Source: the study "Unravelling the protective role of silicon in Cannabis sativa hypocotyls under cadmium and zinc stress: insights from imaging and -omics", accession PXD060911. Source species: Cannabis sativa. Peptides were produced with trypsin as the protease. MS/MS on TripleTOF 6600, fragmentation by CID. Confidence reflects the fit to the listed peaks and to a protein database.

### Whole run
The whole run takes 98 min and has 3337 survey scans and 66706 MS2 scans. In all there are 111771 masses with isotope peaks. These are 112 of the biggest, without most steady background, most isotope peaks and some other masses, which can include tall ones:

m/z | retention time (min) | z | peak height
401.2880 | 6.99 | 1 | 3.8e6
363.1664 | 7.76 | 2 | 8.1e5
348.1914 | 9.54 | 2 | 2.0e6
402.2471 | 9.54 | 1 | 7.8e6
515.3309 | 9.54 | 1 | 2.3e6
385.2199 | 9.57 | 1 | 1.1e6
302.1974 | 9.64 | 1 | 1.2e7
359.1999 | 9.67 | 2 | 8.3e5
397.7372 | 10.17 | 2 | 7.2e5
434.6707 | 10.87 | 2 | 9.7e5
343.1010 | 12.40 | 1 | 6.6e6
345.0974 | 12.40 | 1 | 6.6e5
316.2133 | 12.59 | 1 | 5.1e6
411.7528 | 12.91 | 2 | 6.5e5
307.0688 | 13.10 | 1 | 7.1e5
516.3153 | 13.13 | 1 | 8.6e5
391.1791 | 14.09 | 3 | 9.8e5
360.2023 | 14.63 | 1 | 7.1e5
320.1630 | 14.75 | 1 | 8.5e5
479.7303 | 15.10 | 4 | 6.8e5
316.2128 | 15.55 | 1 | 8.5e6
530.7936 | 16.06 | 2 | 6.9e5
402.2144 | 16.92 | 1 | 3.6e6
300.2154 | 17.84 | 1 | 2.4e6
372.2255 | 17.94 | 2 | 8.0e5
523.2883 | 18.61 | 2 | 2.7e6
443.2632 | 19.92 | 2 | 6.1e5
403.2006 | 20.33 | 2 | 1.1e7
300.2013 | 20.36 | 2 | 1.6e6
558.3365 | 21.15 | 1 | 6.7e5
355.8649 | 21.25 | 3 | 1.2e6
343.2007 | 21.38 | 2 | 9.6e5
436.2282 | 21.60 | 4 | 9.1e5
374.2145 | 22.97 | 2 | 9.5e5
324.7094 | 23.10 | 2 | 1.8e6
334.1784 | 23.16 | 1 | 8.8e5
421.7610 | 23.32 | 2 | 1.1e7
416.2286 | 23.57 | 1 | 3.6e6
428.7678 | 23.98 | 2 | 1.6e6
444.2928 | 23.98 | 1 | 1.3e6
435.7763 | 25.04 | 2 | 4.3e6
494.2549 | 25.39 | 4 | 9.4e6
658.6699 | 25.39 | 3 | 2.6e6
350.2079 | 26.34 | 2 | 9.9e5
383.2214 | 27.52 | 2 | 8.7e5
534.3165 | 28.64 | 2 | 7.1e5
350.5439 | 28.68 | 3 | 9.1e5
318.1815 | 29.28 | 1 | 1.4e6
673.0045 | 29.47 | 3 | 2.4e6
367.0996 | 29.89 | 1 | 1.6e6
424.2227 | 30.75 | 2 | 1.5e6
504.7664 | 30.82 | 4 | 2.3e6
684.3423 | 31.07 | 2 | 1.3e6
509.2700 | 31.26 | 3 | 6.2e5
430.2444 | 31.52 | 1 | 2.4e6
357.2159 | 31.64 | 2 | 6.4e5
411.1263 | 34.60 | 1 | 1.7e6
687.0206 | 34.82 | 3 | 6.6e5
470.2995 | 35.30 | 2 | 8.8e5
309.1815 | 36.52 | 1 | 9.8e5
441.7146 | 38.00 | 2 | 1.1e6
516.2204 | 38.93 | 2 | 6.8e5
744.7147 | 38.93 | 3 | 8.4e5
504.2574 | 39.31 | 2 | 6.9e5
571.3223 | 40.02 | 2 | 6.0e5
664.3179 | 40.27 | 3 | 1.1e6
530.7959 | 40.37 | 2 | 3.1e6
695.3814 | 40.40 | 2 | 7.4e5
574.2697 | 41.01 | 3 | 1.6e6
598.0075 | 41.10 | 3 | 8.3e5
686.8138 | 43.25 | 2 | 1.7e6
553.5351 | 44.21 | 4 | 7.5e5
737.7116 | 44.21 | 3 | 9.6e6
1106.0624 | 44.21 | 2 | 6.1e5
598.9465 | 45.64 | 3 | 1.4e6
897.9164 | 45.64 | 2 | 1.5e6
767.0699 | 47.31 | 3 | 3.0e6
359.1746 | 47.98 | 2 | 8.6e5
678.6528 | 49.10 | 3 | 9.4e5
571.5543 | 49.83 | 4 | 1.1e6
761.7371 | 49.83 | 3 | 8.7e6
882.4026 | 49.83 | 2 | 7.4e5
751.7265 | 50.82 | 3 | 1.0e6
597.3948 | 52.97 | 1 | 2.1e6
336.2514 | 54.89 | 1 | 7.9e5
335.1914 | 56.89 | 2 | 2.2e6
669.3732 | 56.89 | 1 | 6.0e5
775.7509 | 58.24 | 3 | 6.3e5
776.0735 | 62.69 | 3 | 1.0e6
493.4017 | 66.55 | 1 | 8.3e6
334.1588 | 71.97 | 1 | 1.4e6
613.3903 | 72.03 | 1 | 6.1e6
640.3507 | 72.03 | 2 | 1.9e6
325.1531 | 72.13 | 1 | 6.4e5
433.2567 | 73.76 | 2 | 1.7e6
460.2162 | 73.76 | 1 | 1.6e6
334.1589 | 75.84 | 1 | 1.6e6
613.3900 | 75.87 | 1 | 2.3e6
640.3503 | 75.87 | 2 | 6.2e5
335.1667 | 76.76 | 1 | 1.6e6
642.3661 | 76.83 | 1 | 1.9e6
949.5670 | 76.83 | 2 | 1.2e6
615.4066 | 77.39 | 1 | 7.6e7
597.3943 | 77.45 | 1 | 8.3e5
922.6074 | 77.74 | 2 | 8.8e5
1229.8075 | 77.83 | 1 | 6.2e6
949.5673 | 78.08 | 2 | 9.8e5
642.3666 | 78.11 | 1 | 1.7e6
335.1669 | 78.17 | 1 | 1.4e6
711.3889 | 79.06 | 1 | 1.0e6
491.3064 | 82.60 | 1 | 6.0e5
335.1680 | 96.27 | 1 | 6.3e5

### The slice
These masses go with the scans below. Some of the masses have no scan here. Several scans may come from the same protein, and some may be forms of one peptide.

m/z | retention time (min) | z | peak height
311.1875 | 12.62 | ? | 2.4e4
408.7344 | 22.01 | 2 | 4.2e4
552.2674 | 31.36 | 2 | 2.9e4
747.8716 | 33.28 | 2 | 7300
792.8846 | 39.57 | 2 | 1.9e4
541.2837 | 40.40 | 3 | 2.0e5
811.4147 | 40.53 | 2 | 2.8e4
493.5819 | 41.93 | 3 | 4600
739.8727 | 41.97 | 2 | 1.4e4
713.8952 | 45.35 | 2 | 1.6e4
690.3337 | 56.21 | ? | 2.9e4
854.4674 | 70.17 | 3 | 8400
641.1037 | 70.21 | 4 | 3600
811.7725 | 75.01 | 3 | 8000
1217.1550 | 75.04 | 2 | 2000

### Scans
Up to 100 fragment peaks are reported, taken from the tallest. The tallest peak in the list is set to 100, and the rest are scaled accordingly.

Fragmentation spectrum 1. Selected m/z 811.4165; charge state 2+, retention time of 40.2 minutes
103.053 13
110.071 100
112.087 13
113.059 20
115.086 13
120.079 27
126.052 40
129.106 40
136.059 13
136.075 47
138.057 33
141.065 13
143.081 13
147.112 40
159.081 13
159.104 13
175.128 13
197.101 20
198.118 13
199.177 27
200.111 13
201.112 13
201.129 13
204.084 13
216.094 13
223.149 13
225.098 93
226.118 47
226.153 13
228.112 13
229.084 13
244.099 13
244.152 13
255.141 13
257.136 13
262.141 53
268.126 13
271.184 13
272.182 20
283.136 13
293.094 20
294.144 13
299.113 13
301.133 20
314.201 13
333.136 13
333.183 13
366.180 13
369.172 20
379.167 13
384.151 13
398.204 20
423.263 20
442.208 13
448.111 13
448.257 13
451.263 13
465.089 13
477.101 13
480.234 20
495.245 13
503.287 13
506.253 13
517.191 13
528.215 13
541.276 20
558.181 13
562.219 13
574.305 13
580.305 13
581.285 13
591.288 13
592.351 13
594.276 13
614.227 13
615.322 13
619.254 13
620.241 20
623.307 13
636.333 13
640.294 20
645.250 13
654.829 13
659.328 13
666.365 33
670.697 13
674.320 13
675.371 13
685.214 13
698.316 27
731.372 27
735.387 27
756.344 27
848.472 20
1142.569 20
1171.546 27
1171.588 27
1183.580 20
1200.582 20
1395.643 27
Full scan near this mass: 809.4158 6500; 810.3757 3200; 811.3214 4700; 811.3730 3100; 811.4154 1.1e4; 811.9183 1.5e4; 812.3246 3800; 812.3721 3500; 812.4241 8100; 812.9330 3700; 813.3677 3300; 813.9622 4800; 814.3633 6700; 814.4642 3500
Interpreted peaks:
- 110.071: immonium H
- 120.079: immonium F
- 147.112: y1+
- 199.177: a2+
- 262.141: y2+
- 314.201: b3+
- 333.183: y3+
- 451.263: b4+
- 480.234: y4+
- 591.288: y5-H2O+
- 636.333: b11-H2O++
- 666.365: b6+
- 698.316: y12++
- 735.387: b7-H2O+
- 756.344: y6+
- 848.472: b8-H2O+
- 1142.569: b10+
- 1171.546: y10+
- 1395.643: y12+
Suggested sequence: LLSHSQSLFEFADK (confidence 99%)

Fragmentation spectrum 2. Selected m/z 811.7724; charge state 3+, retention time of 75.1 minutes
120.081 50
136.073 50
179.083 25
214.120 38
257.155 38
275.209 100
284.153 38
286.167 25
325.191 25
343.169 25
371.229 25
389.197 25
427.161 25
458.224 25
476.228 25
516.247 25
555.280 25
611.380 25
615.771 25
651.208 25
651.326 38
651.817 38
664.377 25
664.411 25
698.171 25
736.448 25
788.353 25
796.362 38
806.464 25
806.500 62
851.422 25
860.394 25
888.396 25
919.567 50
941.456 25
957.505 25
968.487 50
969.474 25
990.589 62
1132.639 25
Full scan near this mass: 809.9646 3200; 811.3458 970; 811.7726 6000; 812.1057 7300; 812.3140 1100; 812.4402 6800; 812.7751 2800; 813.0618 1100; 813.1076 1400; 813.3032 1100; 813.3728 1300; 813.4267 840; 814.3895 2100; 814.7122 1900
Interpreted peaks:
- 120.081: immonium F
- 284.153: b3-H2O+
- 371.229: int(ASIV)
- 389.197: b4+
- 458.224: b5-H2O+
- 476.228: b5+
- 555.280: b6-H2O+
- 664.411: y6+
- 806.464: y8+
- 860.394: b9+
- 919.567: y9+
- 941.456: b10-H2O+
- 990.589: y10+
Suggested sequence: ITSSSPGTEVAAEAAAALAAASIVFK (confidence 90%)

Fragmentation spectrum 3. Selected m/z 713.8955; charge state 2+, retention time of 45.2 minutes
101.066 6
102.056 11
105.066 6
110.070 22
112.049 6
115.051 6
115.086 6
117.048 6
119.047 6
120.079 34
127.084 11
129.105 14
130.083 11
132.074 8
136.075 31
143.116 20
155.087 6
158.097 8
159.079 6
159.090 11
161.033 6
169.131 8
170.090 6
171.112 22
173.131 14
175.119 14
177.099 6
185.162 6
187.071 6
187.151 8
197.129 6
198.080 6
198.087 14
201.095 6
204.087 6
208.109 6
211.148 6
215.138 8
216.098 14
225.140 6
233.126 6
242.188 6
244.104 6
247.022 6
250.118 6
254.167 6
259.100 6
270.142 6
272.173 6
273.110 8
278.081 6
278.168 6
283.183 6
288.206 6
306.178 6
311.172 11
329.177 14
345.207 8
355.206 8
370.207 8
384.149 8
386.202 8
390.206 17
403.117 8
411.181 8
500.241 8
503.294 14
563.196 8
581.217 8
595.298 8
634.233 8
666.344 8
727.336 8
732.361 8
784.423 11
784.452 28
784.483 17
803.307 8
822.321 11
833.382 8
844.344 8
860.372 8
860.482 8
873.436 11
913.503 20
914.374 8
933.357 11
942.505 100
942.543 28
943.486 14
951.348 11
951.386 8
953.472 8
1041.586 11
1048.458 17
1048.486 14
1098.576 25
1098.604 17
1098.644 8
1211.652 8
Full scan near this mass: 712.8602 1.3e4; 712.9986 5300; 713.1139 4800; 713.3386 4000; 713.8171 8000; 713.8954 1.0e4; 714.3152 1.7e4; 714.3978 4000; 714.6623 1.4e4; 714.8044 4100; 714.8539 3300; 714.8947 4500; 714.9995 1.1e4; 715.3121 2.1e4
Interpreted peaks:
- 159.090: immonium W
- 175.119: y1+
- 198.087: b2-H2O+
- 216.098: b2+
- 288.206: y2+
- 311.172: b3-H2O+
- 329.177: b3+
- 386.202: b4+
- 942.505: y9+
- 1041.586: y10+
- 1098.604: y11+
Suggested sequence: NTIGVPSGGWVAIR (confidence 85%)

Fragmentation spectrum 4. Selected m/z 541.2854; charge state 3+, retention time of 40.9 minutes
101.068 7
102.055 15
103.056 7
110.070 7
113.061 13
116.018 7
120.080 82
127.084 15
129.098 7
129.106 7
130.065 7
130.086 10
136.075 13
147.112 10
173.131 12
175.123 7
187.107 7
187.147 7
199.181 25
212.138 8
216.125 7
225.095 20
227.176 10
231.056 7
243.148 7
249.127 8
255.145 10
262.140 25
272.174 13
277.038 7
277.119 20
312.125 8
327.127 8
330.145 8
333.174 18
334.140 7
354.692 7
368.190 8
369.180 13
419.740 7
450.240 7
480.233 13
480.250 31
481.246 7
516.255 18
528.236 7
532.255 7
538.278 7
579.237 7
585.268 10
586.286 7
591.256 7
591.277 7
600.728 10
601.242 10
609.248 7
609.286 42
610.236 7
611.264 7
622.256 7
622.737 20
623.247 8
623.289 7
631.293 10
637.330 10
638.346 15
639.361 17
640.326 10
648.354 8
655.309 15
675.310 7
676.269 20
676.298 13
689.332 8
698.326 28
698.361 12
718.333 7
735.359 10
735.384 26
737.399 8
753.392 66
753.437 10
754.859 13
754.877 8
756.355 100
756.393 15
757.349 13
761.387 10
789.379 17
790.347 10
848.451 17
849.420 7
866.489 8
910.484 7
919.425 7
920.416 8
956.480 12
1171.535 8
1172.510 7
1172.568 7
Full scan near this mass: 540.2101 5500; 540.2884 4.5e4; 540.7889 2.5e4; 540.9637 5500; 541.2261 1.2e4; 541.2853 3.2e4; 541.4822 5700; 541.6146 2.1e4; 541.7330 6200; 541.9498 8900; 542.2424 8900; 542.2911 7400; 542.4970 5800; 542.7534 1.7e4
The same neutral mass as scan 1, at another charge. Shared peaks include scan 1's y1+, y2+, y3+, y6+ and y12++.
Interpreted peaks:
- 102.055: immonium E
- 110.070: immonium H
- 120.080: immonium F
- 130.086: y1-NH3+
- 147.112: y1+
- 199.181: a2+
- 227.176: b2+
- 262.140: y2+
- 277.119: int(FE)
- 333.174: y3+
- 334.140: int(FAD)
- 368.190: b7-H2O++
- 480.250: y4+
- 586.286: y10++
- 591.277: y5-H2O+
- 609.286: y5+
- 648.354: b6-H2O+
- 689.332: y12-H2O++
- 698.326: y12++
- 735.384: b7-H2O+
- 753.392: b7+
- 754.877: y13++
- 756.355: y6+
- 848.451: b8-H2O+
- 866.489: b8+
- 956.480: y8+
Suggested sequence: LLSHSQSLFEFADK (confidence 99%)

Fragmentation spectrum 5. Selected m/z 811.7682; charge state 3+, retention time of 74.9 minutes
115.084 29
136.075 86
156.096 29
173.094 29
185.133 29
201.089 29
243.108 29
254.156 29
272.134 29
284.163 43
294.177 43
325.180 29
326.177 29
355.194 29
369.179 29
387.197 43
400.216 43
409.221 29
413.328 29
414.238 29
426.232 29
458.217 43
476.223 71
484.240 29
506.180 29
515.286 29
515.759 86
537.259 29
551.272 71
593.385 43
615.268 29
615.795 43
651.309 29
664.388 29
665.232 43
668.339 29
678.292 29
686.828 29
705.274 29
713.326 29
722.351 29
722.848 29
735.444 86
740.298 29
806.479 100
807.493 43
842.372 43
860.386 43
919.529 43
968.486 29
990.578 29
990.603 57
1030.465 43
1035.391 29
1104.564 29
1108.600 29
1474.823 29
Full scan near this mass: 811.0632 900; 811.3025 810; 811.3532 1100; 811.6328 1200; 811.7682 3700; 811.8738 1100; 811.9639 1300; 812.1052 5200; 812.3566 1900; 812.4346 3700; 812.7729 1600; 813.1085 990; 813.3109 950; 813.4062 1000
Same precursor as scan 2 and at about the same time. Recurring here: that scan's b9+, y8+ and y10+.
Interpreted peaks:
- 284.163: b3-H2O+
- 294.177: y2+
- 458.217: b5-H2O+
- 484.240: int(PGTEV)
- 735.444: y7+
- 806.479: y8+
- 842.372: b9-H2O+
- 860.386: b9+
- 990.603: y10+
- 1474.823: y16+
Suggested sequence: ITSSSPGTEVAAEAAAALAAASIVFK (confidence 60%)

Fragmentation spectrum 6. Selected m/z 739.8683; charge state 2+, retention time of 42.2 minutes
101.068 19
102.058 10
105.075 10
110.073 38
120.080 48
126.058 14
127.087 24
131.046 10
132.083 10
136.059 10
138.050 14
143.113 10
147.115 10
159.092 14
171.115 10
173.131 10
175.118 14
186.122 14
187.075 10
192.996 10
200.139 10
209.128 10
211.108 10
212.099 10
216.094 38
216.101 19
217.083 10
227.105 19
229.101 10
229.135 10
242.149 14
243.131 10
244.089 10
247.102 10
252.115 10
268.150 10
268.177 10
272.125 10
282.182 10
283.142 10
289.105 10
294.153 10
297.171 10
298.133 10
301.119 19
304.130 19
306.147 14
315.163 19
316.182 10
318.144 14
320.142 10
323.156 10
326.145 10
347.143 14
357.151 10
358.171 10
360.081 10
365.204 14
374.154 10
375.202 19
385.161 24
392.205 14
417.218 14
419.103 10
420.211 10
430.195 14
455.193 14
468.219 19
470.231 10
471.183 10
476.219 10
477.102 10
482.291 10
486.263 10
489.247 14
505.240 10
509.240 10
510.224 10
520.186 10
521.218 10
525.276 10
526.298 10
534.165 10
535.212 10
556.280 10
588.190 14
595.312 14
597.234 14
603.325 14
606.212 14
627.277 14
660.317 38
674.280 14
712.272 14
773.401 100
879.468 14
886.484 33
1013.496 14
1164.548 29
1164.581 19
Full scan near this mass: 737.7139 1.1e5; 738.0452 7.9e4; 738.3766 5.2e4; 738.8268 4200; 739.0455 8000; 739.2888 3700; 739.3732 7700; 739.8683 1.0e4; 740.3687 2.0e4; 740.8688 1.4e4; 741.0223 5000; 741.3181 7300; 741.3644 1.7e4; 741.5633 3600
Interpreted peaks:
- 147.115: y1+
- 216.101: b2+
- 315.163: b3+
- 326.145: int(NNP)
- 375.202: y3+
- 430.195: b4+
- 489.247: y4+
- 525.276: y9++
- 660.317: y6+
- 773.401: y7+
- 886.484: y8+
- 1164.581: y10+
Suggested sequence: SQVDYILGNNPMK (confidence 99%)

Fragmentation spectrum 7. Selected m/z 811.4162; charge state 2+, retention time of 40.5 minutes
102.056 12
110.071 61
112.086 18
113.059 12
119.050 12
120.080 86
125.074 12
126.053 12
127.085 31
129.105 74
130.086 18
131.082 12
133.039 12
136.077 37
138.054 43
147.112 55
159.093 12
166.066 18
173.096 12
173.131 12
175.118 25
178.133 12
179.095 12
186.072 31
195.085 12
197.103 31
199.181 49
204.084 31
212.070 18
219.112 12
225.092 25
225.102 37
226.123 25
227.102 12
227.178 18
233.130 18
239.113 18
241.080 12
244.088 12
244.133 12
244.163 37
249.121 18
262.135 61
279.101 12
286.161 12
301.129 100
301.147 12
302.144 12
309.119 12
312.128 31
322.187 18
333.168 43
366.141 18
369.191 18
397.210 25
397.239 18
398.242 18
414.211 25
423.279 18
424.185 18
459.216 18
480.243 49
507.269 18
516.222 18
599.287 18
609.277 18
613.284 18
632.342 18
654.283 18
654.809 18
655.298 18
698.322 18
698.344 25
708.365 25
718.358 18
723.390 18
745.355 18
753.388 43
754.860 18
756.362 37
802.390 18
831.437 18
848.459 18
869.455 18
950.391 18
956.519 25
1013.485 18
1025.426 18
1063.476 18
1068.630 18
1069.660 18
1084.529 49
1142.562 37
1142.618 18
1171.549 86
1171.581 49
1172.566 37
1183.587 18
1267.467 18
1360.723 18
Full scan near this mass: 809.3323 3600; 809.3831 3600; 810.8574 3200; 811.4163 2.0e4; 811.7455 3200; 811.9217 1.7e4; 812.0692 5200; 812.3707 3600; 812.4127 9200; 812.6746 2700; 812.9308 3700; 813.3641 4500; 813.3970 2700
Same precursor as scan 1 and at about the same time. The peaks in common include that scan's b10+, y1+, y2+, y4+, y10+ and y12++.
Interpreted peaks:
- 102.056: immonium E
- 110.071: immonium H
- 120.080: immonium F
- 130.086: y1-NH3+
- 147.112: y1+
- 199.181: a2+
- 227.178: b2+
- 244.133: y2-H2O+
- 262.135: y2+
- 312.128: int(SHS)
- 333.168: y3+
- 424.185: int(FEF)
- 480.243: y4+
- 507.269: b9++
- 609.277: y5+
- 654.809: y11++
- 698.322: y12++
- 753.388: b7+
- 754.860: y13++
- 756.362: y6+
- 802.390: parent-H2O++
- 848.459: b8-H2O+
- 869.455: y7+
- 1084.529: y9+
- 1142.562: b10+
- 1171.549: y10+
Suggested sequence: LLSHSQSLFEFADK (confidence 99%)

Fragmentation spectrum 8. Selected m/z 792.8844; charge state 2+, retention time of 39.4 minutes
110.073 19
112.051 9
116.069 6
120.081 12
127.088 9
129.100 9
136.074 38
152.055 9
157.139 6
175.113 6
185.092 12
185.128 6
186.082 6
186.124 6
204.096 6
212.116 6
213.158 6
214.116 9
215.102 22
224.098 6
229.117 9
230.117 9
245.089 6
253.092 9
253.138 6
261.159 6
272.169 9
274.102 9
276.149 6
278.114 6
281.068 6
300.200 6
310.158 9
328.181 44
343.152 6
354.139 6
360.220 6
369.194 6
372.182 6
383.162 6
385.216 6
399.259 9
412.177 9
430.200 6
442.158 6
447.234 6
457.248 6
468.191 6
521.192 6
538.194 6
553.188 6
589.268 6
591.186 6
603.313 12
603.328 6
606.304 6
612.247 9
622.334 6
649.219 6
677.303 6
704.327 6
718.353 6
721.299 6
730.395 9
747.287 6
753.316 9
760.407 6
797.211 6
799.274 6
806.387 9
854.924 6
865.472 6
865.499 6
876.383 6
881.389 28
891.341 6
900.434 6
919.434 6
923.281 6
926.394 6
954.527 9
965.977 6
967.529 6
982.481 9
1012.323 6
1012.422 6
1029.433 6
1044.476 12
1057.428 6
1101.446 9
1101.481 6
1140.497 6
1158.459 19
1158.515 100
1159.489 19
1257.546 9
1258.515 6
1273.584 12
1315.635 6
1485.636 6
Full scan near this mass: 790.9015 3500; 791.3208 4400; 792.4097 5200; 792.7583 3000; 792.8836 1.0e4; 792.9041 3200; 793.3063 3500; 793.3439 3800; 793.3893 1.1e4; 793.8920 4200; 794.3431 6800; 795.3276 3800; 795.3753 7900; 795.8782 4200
Interpreted peaks:
- 129.100: y1-H2O+
- 136.074: immonium Y
- 214.116: int(VGG)
- 215.102: b2+
- 278.114: int(GGY)
- 328.181: b3+
- 360.220: y3+
- 442.158: int(YYD)
- 457.248: y4-H2O+
- 603.313: y6+
- 881.389: y8+
- 1044.476: y9+
- 1101.481: y10+
- 1140.497: y11-H2O+
- 1158.515: y11+
Suggested sequence: VDLVGGYYDAGDNVK (confidence 99%)

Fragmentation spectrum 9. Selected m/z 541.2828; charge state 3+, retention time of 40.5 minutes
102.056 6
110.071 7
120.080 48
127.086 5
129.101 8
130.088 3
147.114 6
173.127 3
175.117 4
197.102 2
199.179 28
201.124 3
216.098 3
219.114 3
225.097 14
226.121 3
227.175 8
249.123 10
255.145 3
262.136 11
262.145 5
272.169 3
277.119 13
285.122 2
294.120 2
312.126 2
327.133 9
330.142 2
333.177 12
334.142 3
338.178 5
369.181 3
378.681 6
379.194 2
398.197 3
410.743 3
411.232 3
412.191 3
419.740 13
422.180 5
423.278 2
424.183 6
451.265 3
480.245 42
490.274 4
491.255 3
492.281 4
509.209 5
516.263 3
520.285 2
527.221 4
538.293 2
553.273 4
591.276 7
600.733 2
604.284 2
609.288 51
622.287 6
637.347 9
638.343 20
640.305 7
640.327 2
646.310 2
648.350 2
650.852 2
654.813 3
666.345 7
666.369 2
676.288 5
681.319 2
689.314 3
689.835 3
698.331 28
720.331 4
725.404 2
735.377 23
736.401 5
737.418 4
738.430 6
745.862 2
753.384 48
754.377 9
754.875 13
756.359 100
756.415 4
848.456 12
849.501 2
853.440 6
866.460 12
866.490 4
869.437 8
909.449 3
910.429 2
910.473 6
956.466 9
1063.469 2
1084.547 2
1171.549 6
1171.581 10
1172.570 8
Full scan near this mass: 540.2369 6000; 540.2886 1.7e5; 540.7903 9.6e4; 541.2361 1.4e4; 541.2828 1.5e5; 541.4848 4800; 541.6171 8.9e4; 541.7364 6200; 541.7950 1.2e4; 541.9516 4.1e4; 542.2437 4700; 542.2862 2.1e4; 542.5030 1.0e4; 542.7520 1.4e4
Same precursor as scan 4 and at about the same time. Shared peaks include scan 4's y2+, y3+, y4+, y5+, y6+, y8+, y12++ and y13++.
Interpreted peaks:
- 102.056: immonium E
- 110.071: immonium H
- 120.080: immonium F
- 129.101: y1-H2O+
- 130.088: y1-NH3+
- 147.114: y1+
- 173.127: int(LS-CO)
- 197.102: int(SH-CO)
- 199.179: a2+
- 201.124: int(LS)
- 216.098: int(SQ)
- 219.114: int(FA)
- 225.097: int(SH)
- 227.175: b2+
- 249.123: int(FE-CO)
- 262.136: y2+
- 277.119: int(FE)
- 333.177: y3+
- 378.681: y6++
- 424.183: int(FEF)
- 451.265: b4+
- 480.245: y4+
- 520.285: b5-H2O+
- 538.293: b5+
- 591.276: y5-H2O+
- 609.288: y5+
- 646.310: y11-NH3++
- 648.350: b6-H2O+
- 654.813: y11++
- 666.345: b6+
- 689.314: y12-H2O++
- 698.331: y12++
- 735.377: b7-H2O+
- 745.862: y13-H2O++
- 753.384: b7+
- 754.875: y13++
- 756.359: y6+
- 848.456: b8-H2O+
- 866.460: b8+
- 869.437: y7+
- 956.466: y8+
- 1084.547: y9+
- 1171.549: y10+
Suggested sequence: LLSHSQSLFEFADK (confidence 99%)

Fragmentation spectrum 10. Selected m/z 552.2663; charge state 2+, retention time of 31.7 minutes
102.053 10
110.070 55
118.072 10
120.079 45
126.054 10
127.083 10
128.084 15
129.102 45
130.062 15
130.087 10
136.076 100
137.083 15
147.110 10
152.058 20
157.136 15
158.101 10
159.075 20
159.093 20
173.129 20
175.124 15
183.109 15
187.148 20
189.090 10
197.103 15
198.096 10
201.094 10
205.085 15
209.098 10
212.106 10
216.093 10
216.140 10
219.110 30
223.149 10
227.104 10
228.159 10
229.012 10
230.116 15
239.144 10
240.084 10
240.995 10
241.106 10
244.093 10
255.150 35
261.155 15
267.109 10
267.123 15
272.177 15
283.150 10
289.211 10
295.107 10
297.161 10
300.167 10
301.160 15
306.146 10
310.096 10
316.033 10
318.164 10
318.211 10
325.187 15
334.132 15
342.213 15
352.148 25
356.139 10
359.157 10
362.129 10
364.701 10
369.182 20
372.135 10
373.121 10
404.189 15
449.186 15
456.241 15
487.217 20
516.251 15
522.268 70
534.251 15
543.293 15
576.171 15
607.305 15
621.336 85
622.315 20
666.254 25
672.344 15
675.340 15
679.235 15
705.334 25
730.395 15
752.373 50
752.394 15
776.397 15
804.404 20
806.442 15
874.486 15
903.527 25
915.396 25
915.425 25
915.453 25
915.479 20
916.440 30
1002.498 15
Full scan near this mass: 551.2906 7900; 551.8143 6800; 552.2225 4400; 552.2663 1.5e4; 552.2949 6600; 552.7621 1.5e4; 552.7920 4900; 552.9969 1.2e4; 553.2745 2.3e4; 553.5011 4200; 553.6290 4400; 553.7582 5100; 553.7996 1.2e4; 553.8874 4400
Interpreted peaks:
- 120.079: immonium F
- 129.102: y1-H2O+
- 130.087: y1-NH3+
- 136.076: immonium Y
- 147.110: y1+
- 189.090: b2+
- 261.155: y2+
- 300.167: y3-H2O+
- 352.148: b3+
- 522.268: y5+
- 621.336: y6+
- 752.373: y7+
- 915.453: y8+
Suggested sequence: TSYMVGFGNK (confidence 99%)

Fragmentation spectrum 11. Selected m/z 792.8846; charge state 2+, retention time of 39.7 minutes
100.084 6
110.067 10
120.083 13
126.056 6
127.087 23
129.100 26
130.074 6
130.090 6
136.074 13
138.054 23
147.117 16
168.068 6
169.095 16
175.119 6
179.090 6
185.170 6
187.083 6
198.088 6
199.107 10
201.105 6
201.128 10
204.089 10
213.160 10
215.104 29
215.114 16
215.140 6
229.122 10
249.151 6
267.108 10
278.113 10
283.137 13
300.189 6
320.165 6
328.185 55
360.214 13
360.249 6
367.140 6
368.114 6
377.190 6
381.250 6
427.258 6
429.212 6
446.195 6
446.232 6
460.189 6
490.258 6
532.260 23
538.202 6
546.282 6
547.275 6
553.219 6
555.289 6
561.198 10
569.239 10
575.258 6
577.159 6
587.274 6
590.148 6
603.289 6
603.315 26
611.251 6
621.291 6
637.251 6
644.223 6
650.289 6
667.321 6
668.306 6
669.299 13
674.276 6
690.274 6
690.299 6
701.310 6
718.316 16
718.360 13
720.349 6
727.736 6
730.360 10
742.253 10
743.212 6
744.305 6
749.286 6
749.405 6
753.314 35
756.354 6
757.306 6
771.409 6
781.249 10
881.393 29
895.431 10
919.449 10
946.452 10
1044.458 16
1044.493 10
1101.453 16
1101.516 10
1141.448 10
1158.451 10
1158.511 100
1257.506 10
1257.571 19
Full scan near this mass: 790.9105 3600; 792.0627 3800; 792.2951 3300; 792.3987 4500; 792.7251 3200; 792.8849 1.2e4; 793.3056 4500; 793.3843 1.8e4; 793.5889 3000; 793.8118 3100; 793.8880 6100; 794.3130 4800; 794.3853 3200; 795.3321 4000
Same precursor as scan 8 and at about the same time. The peaks in common include scan 8's b2+, b3+, y6+, y8+, y9+ and y11+.
Interpreted peaks:
- 136.074: immonium Y
- 215.104: b2+
- 278.113: int(GGY)
- 300.189: a3+
- 328.185: b3+
- 427.258: b4+
- 603.315: y6+
- 701.310: y7-NH3+
- 881.393: y8+
- 1044.458: y9+
- 1158.511: y11+
- 1257.571: y12+
Suggested sequence: VDLVGGYYDAGDNVK (confidence 90%)

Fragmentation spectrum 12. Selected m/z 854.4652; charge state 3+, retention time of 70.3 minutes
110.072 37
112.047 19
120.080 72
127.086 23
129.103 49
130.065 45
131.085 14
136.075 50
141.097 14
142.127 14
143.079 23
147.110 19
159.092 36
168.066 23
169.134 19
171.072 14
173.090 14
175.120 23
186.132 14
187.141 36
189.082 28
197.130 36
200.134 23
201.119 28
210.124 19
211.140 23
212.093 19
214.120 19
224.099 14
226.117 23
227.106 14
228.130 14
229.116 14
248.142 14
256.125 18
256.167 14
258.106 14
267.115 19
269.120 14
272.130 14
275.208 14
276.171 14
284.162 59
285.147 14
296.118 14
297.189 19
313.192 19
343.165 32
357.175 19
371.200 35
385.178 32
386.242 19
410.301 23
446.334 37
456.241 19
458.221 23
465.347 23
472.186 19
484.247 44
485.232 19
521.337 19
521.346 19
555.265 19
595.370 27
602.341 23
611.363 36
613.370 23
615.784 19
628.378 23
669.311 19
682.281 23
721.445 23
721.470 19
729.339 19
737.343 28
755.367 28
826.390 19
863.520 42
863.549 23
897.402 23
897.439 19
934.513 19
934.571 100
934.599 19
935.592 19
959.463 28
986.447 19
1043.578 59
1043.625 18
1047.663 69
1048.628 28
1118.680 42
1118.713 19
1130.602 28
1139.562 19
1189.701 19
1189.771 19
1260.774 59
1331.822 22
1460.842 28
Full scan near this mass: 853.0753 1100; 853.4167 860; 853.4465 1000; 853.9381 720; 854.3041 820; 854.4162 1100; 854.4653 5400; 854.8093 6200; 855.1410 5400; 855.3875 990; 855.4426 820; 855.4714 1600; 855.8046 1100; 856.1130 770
Interpreted peaks:
- 120.080: immonium F
- 129.103: y1-H2O+
- 147.110: y1+
- 187.141: a2+
- 197.130: b2-H2O+
- 214.120: int(AAA)
- 256.167: int(AAL)
- 275.208: y2+
- 284.162: b3-H2O+
- 458.221: b5-H2O+
- 521.346: y4+
- 595.370: y12++
- 721.470: y6+
- 863.549: y8+
- 934.571: y9+
- 959.463: b10+
- 1043.578: y22++
- 1047.663: y10+
- 1118.680: y11+
- 1130.602: y24++
- 1260.774: y13+
- 1331.822: y14+
- 1460.842: y15+
Suggested sequence: ITSSSPGTEVAAEAAAALAAASIVFKK (confidence 99%)

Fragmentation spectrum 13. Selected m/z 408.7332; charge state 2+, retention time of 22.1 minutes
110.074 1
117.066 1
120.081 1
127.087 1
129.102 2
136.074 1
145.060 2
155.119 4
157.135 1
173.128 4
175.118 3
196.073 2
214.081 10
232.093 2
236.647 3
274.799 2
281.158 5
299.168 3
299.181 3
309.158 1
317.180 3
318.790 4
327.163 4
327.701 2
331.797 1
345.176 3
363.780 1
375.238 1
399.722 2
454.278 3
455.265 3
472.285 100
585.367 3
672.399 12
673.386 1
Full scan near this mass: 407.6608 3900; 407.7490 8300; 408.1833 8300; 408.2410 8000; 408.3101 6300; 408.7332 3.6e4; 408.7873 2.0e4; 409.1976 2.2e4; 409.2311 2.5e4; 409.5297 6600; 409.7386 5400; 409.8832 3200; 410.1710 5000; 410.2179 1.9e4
Interpreted peaks:
- 117.066: a2+
- 145.060: b2+
- 175.118: y1+
- 214.081: b3-H2O+
- 232.093: b3+
- 236.647: y4++
- 317.180: a4+
- 327.163: b4-H2O+
- 327.701: y6-H2O++
- 345.176: b4+
- 375.238: y3+
- 399.722: parent-H2O++
- 454.278: y4-H2O+
- 455.265: y4-NH3+
- 472.285: y4+
- 585.367: y5+
- 672.399: y6+
Suggested sequence: GSSIPSLR (confidence 85%)

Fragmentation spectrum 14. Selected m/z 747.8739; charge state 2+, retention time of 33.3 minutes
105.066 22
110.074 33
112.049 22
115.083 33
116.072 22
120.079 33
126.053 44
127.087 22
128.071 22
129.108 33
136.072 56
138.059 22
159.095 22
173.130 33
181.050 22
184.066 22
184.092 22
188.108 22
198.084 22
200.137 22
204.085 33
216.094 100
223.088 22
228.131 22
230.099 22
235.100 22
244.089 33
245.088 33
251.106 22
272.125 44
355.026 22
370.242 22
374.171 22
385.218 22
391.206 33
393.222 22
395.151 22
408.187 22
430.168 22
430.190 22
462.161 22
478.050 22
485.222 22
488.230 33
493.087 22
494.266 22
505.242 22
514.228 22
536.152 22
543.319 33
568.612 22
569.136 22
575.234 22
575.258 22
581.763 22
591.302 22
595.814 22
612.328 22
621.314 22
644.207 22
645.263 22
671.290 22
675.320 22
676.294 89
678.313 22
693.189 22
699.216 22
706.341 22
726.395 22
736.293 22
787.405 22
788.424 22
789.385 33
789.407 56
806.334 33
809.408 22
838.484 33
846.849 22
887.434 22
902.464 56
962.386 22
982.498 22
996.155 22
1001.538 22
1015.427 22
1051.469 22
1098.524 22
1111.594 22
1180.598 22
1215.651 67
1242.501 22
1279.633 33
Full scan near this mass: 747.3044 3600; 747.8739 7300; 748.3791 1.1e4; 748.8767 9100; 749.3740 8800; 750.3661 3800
Relative to scan 6, the neutral mass is about 16.01 Da heavier. The peaks in common include scan 6's b2+ and b4+. Shifted by that mass: that scan's y3+ to 391.206.
Interpreted peaks:
- 136.072: immonium Y
- 198.084: b2-H2O+
- 216.094: b2+
- 374.171: y3-NH3+
- 391.206: y3+
- 430.190: b4+
- 505.242: y4+
- 575.234: b5-H2O+
- 676.294: y6+
- 706.341: b6+
- 789.385: y7+
- 902.464: y8+
- 1001.538: y9-CH4SO+
- 1279.633: y11+
Suggested sequence: SQVDYILGNNPM(ox)K (confidence 90%)

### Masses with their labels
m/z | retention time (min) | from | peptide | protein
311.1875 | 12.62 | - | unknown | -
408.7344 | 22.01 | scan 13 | GSSIPSLR | Endoglucanase (A0A7J6I9Z8)
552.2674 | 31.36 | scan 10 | TSYMVGFGNK | Endoglucanase (A0A7J6I9Z8)
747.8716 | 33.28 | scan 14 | SQVDYILGNNPM(ox)K | Endoglucanase (A0A7J6I9Z8)
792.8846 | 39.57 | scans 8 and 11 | VDLVGGYYDAGDNVK | Endoglucanase (A0A7J6I9Z8)
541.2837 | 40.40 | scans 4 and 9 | LLSHSQSLFEFADK | Endoglucanase (A0A7J6I9Z8)
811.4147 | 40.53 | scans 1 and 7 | LLSHSQSLFEFADK | Endoglucanase (A0A7J6I9Z8)
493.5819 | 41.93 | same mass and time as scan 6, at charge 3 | SQVDYILGNNPMK | Endoglucanase (A0A7J6I9Z8)
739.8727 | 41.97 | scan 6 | SQVDYILGNNPMK | Endoglucanase (A0A7J6I9Z8)
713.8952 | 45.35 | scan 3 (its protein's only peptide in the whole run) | NTIGVPSGGWVAIR | laccase (A0A7J6GY59) (rests on one peptide)
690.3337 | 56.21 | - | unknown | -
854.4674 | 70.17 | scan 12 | ITSSSPGTEVAAEAAAALAAASIVFKK | Endoglucanase (A0A7J6I9Z8)
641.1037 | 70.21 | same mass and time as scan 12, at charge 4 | ITSSSPGTEVAAEAAAALAAASIVFKK | Endoglucanase (A0A7J6I9Z8)
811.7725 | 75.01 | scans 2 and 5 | ITSSSPGTEVAAEAAAALAAASIVFK | Endoglucanase (A0A7J6I9Z8)
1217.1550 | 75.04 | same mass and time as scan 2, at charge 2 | ITSSSPGTEVAAEAAAALAAASIVFK | Endoglucanase (A0A7J6I9Z8)

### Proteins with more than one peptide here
- Scans 1, 2, 4, 6, 7, 8, 9, 10, 11, 12, 13 and 14: 7 peptides of Endoglucanase (G4B88_014880, A0A7J6I9Z8). These scans cover residues 3062-3076, 3099-3125, 3134-3147, 3258-3280 and 3289-3296 of its 3384 residues. Scan 5 may belong here too.